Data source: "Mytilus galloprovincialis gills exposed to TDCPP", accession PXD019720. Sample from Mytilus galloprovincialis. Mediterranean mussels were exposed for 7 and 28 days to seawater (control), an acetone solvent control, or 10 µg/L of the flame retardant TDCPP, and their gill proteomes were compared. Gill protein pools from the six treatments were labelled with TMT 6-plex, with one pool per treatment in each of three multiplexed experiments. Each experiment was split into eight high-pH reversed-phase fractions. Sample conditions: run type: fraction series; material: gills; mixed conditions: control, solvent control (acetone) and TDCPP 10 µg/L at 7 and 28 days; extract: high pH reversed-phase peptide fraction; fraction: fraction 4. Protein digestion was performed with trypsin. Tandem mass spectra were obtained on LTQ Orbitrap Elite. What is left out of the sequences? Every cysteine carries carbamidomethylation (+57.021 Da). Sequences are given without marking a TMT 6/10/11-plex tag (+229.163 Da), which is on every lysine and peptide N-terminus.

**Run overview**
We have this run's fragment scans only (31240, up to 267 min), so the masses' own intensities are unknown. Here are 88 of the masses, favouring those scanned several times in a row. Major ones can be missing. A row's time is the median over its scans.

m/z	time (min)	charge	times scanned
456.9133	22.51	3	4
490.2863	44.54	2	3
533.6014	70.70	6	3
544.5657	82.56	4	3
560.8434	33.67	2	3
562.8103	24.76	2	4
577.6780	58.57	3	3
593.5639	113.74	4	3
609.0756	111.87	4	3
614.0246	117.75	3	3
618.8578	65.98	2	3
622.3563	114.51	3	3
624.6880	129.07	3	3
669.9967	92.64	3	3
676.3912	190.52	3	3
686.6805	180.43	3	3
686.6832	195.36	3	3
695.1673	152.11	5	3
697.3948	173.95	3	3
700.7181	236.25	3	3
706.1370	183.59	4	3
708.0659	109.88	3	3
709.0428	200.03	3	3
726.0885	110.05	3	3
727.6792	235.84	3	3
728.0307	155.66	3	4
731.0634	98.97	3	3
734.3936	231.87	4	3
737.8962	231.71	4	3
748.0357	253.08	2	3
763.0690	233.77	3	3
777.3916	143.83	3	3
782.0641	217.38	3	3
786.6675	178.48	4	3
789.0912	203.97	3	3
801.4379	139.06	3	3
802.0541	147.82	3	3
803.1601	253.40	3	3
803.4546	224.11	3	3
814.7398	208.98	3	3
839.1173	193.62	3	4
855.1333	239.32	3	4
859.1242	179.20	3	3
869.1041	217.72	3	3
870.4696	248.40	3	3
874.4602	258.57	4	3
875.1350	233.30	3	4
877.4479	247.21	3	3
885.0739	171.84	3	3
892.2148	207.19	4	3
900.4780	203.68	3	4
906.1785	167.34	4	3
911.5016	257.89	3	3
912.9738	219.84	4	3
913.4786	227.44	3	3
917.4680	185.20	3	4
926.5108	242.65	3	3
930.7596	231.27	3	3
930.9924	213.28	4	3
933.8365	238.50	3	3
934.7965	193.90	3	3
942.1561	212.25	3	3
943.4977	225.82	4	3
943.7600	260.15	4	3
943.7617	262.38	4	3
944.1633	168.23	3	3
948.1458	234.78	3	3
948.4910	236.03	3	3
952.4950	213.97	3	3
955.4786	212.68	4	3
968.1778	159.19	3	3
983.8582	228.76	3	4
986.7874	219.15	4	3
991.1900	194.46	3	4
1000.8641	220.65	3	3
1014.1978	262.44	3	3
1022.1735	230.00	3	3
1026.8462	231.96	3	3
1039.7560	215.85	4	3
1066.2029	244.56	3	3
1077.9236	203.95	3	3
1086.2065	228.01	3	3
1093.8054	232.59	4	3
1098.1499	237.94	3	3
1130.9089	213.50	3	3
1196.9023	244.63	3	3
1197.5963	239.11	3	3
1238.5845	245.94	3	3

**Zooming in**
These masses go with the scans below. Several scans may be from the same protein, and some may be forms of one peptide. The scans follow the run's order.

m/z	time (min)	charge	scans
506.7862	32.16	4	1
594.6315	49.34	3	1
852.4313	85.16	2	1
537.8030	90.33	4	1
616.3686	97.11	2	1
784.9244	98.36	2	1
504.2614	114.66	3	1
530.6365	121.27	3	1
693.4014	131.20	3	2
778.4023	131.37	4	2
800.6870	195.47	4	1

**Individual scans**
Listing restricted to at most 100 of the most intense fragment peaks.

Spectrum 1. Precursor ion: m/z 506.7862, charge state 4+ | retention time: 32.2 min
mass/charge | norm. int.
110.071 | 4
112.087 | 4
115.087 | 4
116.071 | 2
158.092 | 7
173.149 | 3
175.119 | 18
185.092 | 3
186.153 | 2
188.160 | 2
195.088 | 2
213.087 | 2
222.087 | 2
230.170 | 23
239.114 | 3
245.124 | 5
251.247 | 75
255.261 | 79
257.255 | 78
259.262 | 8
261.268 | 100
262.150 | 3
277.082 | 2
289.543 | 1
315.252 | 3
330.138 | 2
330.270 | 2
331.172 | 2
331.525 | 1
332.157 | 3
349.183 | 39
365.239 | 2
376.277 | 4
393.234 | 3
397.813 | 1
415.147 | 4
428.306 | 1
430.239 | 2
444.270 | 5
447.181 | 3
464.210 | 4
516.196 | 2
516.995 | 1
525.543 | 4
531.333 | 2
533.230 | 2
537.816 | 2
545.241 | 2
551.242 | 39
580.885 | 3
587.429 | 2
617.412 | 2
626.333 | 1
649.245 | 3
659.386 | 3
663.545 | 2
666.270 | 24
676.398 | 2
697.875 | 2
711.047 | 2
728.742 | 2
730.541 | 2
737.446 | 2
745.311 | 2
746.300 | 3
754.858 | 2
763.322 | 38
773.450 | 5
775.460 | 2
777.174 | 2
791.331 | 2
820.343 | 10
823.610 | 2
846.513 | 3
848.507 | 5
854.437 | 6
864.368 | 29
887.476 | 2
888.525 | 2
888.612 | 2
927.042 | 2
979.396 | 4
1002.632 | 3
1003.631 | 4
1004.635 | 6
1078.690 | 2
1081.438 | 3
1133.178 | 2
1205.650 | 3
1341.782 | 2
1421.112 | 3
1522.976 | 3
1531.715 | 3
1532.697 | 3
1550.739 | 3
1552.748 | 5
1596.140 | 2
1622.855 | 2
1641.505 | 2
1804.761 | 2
Suggested sequence: KKTDTPDSDSSR
Estimated confidence: 0.99
From: 3'(2'),5'-bisphosphate nucleotidase 1 (MGAL_10B044150, A0A8B6HIA5)
Explained peaks: 349.183 [y3]; 551.242 [y5]; 763.322 [y7]; 864.368 [y8]; 666.270 [y6]; 230.170 [intact tag]; 175.119 [y1]; 158.092 [y1-17]; 245.124 [y2-17]; 112.087 [imm(R-17)]; 464.210 [y4]; 979.396 [y9]; 415.147 [PDSD internal]; 580.885 [b4^2]; 746.300 [y7-17]; 262.150 [y2]; 332.157 [y3-17]; 649.245 [y6-17]; 447.181 [y4-17]; 331.172 [y3-18]; 737.446 [b7^2]; 745.311 [y7-18]; 533.230 [y5-18]; 587.429 [b1]

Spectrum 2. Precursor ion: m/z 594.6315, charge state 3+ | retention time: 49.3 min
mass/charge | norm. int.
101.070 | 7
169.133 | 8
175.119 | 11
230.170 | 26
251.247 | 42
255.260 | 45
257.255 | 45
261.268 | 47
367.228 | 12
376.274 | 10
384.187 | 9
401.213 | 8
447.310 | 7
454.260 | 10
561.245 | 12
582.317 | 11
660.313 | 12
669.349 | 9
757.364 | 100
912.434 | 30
Suggested sequence: HSQSQDIPVCPER
Estimated confidence: 0.99
From: Collagen, type IV, alpha (MGAL_10B042321, A0A8B6CLB1)
Explained peaks: 757.364 [y6]; 912.434 [b6]; 230.170 [intact tag]; 367.228 [b1]; 660.313 [y5]; 561.245 [y4]; 582.317 [b3]; 175.119 [y1]; 454.260 [b2]; 384.187 [y3-17]; 669.349 [b4]; 401.213 [y3]; 101.070 [imm(Q)]

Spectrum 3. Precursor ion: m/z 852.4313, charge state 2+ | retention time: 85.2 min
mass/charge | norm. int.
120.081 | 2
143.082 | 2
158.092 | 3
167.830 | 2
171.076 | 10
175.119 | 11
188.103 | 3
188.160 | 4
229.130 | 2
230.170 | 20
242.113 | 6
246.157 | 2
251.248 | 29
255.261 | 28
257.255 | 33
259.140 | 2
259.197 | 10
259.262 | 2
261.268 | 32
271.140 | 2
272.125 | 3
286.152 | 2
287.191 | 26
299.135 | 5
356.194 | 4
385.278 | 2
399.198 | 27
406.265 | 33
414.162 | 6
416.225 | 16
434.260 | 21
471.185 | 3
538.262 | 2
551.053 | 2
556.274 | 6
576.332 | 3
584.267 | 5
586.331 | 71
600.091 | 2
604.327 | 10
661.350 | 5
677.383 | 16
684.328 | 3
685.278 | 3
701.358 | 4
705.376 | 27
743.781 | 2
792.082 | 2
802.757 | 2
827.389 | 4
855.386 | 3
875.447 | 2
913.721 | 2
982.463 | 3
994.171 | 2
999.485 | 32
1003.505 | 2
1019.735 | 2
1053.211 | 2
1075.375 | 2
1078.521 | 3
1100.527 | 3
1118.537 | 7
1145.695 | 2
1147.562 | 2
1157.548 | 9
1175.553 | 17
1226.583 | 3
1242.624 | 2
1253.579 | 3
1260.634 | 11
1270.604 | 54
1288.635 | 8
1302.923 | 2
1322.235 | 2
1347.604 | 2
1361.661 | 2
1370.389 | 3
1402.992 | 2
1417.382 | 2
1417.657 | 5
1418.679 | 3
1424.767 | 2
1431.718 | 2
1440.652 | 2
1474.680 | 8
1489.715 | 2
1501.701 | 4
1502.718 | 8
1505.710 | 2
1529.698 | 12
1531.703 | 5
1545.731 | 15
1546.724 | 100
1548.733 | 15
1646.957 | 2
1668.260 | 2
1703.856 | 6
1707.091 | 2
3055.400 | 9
Suggested sequence: GFP(ox)GTP(ox)GQDGLP(ox)GAR
Estimated confidence: 0.75
Alternative assignments: other (0.25)
From: Collagen, type IV, alpha (MGAL_10B042321, A0A8B6CLB1), if the peptide is right
Explained peaks: 586.331 [y6]; 1270.604 [y13]; 406.265 [a2]; 999.485 [y10]; 399.198 [y4-17]; 705.376 [b5]; 287.191 [b1]; 434.260 [b2]; 230.170 [intact tag]; 1175.553 [b10]; 416.225 [y4]; 677.383 [a5]; 1260.634 [a11]; 175.119 [y1]; 171.076 [P(ox)G internal]; 259.197 [a1]; 604.327 [b4]; 1157.548 [y12]; 1288.635 [b11]; 1118.537 [b9]; 1703.856 [prec]; 242.113 [P(ox)GA internal]; 414.162 [P(ox)GQD internal]; 584.267 [P(ox)GQDGL internal]; 299.135 [P(ox)GQ internal]; 701.358 [y7]; 272.125 [P(ox)GT internal]; 471.185 [P(ox)GQDG internal]; 1100.527 [y11]; 1253.579 [y13-17]; 684.328 [y7-17]; 158.092 [y1-17]; 982.463 [y10-17]; 576.332 [a4]; 1003.505 [b8]; 246.157 [y2]; 143.082 [P(ox)G-28 internal]; 286.152 [y3-17]; 1147.562 [a10]; 120.081 [imm(F)]; 875.447 [b7]; 229.130 [y2-17]

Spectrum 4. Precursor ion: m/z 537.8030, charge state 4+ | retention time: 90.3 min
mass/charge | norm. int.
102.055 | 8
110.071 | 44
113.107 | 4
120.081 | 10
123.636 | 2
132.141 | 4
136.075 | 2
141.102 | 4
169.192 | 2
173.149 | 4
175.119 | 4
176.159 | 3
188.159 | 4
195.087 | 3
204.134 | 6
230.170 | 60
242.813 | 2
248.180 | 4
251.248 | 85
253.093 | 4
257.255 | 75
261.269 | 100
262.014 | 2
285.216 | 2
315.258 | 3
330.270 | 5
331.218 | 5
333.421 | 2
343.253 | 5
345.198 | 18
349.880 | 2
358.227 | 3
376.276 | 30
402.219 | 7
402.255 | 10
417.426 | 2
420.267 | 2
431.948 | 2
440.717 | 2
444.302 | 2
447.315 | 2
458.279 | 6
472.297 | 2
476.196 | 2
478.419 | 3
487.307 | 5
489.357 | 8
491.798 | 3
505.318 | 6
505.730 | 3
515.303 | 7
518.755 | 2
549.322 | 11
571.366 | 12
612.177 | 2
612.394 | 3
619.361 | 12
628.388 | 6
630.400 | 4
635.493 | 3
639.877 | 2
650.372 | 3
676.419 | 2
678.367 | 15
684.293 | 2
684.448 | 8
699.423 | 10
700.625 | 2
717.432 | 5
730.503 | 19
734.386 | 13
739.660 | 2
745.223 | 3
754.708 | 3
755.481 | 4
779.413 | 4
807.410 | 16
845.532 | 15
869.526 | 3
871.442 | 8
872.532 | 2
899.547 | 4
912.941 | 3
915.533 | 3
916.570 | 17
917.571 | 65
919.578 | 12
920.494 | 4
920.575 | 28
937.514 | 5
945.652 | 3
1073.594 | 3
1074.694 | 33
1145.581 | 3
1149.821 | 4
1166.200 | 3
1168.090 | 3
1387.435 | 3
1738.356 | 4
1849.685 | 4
Suggested sequence: TAFEELKHDNEK
Estimated confidence: 0.99
From: CD2-associated protein (MGAL_10B038429, A0A8B6DVJ3)
Explained peaks: 230.170 [intact tag]; 110.071 [imm(H)]; 376.276 [y1]; 807.410 [b5]; 678.367 [b4]; 734.386 [y4]; 619.361 [y3]; 549.322 [b3]; 402.255 [b2]; 120.081 [imm(F)]; 871.442 [y5]; 102.055 [imm(E)]; 505.318 [y2]; 487.307 [y2-18]; 331.218 [b1]; 779.413 [a5]; 920.494 [b6]; 650.372 [a4]

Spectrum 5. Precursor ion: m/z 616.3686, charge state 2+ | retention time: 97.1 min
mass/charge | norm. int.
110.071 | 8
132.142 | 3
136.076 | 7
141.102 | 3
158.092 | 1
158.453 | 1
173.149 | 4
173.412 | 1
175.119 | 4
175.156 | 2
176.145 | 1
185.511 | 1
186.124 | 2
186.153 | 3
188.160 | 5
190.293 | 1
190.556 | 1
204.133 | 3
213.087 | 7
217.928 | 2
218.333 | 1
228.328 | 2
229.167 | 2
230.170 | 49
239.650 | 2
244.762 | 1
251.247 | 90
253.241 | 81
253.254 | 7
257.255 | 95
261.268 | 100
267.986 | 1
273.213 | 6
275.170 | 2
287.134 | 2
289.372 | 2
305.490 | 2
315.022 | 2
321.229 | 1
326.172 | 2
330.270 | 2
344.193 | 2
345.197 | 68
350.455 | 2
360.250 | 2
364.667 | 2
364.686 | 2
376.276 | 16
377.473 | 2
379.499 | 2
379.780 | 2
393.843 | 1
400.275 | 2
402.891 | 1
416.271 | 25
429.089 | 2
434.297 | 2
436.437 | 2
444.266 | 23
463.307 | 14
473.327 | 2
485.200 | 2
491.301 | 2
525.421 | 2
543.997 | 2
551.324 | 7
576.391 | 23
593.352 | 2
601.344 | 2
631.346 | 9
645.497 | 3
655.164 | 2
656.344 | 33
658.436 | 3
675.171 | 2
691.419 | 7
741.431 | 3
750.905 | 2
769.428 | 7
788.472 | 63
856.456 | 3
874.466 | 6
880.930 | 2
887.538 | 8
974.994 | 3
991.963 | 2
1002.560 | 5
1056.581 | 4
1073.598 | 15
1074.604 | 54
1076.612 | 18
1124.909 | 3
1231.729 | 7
Suggested sequence: DVPDISK
Estimated confidence: 0.99
From: 5'-nucleotidase (MGAL_10B076097, A0A8B6C013)
Explained peaks: 345.197 [b1]; 788.472 [y5]; 230.170 [intact tag]; 656.344 [b4]; 416.271 [a2]; 444.266 [b2]; 576.391 [y3]; 376.276 [y1]; 463.307 [y2]; 887.538 [y6]; 1231.729 [prec]; 769.428 [b5]; 691.419 [y4]; 856.456 [b6]; 741.431 [a5]; 326.172 [PDI internal]

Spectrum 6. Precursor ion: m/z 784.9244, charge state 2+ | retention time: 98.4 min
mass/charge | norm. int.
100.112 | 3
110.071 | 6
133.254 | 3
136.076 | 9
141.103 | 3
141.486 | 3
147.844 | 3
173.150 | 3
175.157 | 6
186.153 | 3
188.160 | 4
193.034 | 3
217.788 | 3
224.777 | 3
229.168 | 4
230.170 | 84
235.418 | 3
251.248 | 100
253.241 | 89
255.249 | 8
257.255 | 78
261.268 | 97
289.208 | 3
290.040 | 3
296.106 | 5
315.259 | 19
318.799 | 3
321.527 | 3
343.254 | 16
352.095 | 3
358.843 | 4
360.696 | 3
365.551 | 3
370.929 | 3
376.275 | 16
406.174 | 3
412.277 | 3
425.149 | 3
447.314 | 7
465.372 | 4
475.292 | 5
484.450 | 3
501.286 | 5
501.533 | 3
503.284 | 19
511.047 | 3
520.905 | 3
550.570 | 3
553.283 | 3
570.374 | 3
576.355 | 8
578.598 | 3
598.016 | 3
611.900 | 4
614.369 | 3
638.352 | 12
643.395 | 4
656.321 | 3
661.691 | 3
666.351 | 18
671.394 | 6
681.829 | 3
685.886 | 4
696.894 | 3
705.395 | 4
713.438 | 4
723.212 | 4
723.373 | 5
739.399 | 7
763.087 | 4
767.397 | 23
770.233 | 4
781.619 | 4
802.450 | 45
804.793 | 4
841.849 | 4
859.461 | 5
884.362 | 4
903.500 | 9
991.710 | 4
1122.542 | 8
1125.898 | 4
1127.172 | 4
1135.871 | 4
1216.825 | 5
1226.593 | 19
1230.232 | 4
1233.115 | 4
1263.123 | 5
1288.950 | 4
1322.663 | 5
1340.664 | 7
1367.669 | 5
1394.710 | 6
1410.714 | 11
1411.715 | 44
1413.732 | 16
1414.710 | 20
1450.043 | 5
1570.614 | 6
Suggested sequence: ICYTPEEAK
Estimated confidence: 0.99
From: Succinate--CoA ligase [ADP-forming] subunit beta, mitochondrial (MGAL_10B061959, A0A8B6DSZ3)
Explained peaks: 230.170 [intact tag]; 802.450 [y5]; 767.397 [b4]; 315.259 [a1]; 1226.593 [y8]; 503.284 [b2]; 666.351 [b3]; 343.254 [b1]; 376.275 [y1]; 638.352 [a3]; 903.500 [y6]; 136.076 [imm(Y)]; 1122.542 [b7]; 576.355 [y3]; 447.314 [y2]; 739.399 [a4]; 475.292 [a2]; 705.395 [y4]; 425.149 [CYT internal]

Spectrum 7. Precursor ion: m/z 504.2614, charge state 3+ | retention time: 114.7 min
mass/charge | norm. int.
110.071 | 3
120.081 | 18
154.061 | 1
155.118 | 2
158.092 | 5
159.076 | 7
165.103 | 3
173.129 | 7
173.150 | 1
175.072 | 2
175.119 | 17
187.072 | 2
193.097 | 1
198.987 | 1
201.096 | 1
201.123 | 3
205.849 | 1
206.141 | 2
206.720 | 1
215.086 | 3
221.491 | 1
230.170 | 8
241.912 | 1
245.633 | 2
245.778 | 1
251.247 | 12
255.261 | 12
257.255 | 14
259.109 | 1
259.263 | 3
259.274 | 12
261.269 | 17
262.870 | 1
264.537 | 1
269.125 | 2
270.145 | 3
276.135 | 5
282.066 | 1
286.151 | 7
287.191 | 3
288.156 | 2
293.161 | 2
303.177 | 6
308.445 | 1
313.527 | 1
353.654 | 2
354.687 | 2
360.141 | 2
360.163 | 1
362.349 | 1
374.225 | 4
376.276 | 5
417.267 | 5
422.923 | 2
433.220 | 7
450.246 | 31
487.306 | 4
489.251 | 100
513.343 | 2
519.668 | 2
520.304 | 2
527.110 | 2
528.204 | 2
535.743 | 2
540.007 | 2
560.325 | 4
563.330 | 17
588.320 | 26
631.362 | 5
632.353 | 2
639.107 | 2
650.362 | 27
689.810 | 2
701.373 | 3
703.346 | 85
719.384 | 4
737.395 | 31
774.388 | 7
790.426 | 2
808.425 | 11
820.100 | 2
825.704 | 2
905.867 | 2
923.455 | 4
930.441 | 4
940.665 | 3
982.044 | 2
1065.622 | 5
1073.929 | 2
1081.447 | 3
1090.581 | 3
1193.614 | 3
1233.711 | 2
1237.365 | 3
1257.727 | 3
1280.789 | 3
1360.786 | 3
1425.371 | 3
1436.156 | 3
Suggested sequence: GSDVDASSLFQR
Estimated confidence: 0.99
From: Caspase 3/7-2 (F2XEX0)
Explained peaks: 489.251 [b3]; 703.346 [b5]; 450.246 [y3]; 737.395 [y6]; 650.362 [y5]; 588.320 [b4]; 120.081 [imm(F)]; 563.330 [y4]; 175.119 [y1]; 808.425 [y7]; 230.170 [intact tag]; 159.076 [AS internal]; 774.388 [b6]; 173.129 [SL-28 internal]; 433.220 [y3-17]; 286.151 [y2-17]; 303.177 [y2]; 276.135 [FQ internal]; 158.092 [y1-17]; 374.225 [b2]; 923.455 [y8]; 930.441 [b8-18]; 719.384 [y6-18]; 560.325 [a4]; 270.145 [SSL-18 internal]; 287.191 [b1]; 201.123 [SL internal]; 187.072 [DA internal]; 790.426 [y7-18]; 632.353 [y5-18]; 288.156 [SSL internal]; 175.072 [SS internal]

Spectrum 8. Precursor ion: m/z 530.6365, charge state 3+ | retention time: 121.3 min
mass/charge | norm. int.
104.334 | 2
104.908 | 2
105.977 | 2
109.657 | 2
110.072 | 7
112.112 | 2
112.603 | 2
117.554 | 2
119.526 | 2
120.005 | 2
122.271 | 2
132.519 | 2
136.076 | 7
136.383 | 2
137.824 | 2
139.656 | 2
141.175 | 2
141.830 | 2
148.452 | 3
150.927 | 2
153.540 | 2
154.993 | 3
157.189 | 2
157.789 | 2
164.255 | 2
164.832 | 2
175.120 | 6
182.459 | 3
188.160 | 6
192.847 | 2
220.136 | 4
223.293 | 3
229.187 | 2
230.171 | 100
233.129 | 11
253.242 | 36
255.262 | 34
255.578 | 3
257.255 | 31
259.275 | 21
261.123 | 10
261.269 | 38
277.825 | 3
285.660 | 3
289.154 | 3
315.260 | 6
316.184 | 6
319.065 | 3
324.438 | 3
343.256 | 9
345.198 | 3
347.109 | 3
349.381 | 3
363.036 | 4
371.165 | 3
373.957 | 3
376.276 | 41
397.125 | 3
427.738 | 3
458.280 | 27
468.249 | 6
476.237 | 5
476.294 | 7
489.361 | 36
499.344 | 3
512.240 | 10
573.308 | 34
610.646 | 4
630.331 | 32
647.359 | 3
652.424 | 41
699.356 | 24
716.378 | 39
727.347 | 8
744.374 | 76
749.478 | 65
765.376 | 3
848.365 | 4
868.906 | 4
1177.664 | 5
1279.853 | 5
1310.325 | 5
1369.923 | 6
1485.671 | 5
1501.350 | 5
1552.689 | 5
Suggested sequence: IDN(deam)GNPPYLK
Estimated confidence: 0.99
From: Periplasmic divalent cation tolerance protein (MGAL_10B025491, A0A8B6HSX7)
Explained peaks: 230.171 [intact tag]; 744.374 [b5]; 749.478 [y4]; 652.424 [y3]; 376.276 [y1]; 716.378 [a5]; 489.361 [y2]; 573.308 [b3]; 630.331 [b4]; 458.280 [b2]; 233.129 [PY-28 internal]; 261.123 [PY internal]; 343.256 [b1]; 727.347 [b5-17]; 136.076 [imm(Y)]; 315.260 [a1]

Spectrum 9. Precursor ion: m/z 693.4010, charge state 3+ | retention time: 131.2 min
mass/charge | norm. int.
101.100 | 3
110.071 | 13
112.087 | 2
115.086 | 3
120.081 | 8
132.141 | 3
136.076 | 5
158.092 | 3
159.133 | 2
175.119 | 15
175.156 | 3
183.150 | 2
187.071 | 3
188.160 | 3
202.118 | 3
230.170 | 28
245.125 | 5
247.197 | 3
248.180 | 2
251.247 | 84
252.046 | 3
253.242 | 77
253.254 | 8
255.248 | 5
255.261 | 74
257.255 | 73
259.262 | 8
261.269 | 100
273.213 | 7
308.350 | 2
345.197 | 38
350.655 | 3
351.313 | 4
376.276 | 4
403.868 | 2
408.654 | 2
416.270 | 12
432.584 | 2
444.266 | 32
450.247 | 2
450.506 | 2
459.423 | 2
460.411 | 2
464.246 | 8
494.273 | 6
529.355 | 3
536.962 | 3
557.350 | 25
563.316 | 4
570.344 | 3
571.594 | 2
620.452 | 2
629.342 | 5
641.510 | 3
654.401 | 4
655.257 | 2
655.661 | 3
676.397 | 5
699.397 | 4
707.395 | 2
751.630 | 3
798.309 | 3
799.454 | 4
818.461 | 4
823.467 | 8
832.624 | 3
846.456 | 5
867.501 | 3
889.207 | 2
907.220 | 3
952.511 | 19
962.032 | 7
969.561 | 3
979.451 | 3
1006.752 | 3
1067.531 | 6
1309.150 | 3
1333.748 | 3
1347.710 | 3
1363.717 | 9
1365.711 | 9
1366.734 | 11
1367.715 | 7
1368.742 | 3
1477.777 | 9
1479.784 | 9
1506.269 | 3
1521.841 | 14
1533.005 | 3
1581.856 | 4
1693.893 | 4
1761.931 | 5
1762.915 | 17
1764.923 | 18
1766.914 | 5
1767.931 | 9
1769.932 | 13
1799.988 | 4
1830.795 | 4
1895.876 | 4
Suggested sequence: DVLPKDEFIVTTSR
Estimated confidence: 0.99
From: 3'(2'),5'-bisphosphate nucleotidase 1 (MGAL_10B044150, A0A8B6HIA5)
Explained peaks: 345.197 [b1]; 444.266 [b2]; 230.170 [intact tag]; 557.350 [b3]; 952.511 [y8]; 175.119 [y1]; 1521.841 [y11]; 416.270 [a2]; 120.081 [imm(F)]; 464.246 [y4]; 823.467 [y7]; 1067.531 [y9]; 676.397 [y6]; 245.125 [y2-17]; 846.456 [PKDEF internal]; 563.316 [y5]; 654.401 [b4]; 529.355 [a3]; 570.344 [PKD internal]; 158.092 [y1-17]; 867.501 [y13^2]; 112.087 [imm(R-17)]

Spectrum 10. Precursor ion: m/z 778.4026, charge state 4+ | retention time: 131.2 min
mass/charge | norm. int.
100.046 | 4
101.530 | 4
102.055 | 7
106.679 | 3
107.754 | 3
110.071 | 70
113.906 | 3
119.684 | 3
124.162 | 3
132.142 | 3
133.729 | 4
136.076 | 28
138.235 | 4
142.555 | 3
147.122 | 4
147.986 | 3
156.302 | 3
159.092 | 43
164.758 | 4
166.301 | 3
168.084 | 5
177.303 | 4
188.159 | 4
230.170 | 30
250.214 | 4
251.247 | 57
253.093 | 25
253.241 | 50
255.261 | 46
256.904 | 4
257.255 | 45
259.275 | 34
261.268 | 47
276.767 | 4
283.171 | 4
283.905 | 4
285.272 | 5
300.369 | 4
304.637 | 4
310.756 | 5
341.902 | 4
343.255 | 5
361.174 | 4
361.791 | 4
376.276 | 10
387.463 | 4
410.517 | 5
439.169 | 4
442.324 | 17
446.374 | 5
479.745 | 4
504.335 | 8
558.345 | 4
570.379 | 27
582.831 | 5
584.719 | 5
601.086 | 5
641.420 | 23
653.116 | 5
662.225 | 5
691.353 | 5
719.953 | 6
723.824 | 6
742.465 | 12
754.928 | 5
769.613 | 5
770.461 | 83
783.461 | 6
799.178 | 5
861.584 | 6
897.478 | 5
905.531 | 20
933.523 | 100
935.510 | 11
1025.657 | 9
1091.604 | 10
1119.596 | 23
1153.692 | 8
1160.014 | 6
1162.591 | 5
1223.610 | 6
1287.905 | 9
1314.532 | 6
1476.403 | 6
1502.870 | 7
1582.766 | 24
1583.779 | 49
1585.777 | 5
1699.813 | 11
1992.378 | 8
Suggested sequence: LVQAEYWHDPMNEDEYKQK
Estimated confidence: 0.99
From: Palmitoyl-protein thioesterase 1 (MGAL_10B082626, A0A8B6D6E2)
Explained peaks: 933.523 [b6]; 770.461 [b5]; 110.071 [imm(H)]; 159.092 [imm(W)]; 230.170 [intact tag]; 136.076 [imm(Y)]; 570.379 [b3]; 1582.766 [b11-17]; 641.420 [b4]; 1119.596 [b7]; 905.531 [a6]; 442.324 [b2]; 742.465 [a5]; 1091.604 [a7]; 376.276 [y1]; 1153.692 [y5]; 504.335 [y2]; 102.055 [imm(E)]; 861.584 [y3]; 343.255 [b1]; 439.169 [WHD internal]

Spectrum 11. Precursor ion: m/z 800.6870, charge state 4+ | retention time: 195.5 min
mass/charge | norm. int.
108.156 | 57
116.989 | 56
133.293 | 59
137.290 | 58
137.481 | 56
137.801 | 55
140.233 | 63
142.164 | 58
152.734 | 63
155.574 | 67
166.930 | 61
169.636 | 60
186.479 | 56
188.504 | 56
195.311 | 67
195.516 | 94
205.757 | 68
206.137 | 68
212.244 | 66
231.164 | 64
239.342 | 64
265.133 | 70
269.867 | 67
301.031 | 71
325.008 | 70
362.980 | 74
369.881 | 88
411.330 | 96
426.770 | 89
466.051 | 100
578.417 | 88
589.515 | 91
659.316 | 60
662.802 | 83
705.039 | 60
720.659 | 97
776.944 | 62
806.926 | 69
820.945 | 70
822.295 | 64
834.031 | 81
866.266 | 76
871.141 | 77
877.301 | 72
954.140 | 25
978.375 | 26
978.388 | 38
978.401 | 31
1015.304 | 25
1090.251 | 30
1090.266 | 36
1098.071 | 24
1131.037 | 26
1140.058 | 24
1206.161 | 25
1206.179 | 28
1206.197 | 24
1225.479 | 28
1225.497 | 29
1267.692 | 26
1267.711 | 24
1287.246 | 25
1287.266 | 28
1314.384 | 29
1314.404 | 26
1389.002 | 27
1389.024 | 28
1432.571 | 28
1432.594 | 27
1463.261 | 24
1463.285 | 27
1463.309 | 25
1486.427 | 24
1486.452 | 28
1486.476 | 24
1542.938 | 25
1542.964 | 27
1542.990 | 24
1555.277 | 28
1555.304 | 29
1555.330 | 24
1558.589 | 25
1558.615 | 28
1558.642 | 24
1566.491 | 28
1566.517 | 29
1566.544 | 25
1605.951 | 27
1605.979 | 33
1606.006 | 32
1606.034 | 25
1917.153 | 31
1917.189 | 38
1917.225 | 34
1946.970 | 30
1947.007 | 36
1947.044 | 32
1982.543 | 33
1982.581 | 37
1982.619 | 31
Suggested sequence: no peptide assigned

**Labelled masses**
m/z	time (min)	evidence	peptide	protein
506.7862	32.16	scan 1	KKTDTPDSDSSR	3'(2'),5'-bisphosphate nucleotidase 1 (A0A8B6HIA5)
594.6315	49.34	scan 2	HSQSQDIPVCPER	Collagen, type IV, alpha (A0A8B6CLB1)
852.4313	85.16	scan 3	GFP(ox)GTP(ox)GQDGLP(ox)GAR (uncertain)	Collagen, type IV, alpha (A0A8B6CLB1), if the peptide is right
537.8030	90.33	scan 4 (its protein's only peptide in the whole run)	TAFEELKHDNEK	CD2-associated protein (A0A8B6DVJ3) (rests on one peptide)
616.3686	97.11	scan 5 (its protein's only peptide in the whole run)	DVPDISK	5'-nucleotidase (A0A8B6C013) (rests on one peptide)
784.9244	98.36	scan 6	ICYTPEEAK	Succinate--CoA ligase [ADP-forming] subunit beta, mitochondrial (A0A8B6DSZ3)
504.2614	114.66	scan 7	GSDVDASSLFQR	Caspase 3/7-2 (F2XEX0)
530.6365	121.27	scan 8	IDN(deam)GNPPYLK	Periplasmic divalent cation tolerance protein (A0A8B6HSX7)
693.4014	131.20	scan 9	DVLPKDEFIVTTSR	3'(2'),5'-bisphosphate nucleotidase 1 (A0A8B6HIA5)
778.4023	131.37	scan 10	LVQAEYWHDPMNEDEYKQK	Palmitoyl-protein thioesterase 1 (A0A8B6D6E2)
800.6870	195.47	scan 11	no label	-

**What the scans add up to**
- Scans 1 and 9: 2 peptides of 3'(2'),5'-bisphosphate nucleotidase 1 (MGAL_10B044150, A0A8B6HIA5). These scans cover residues 72-85 and 227-238 of its 254 residues.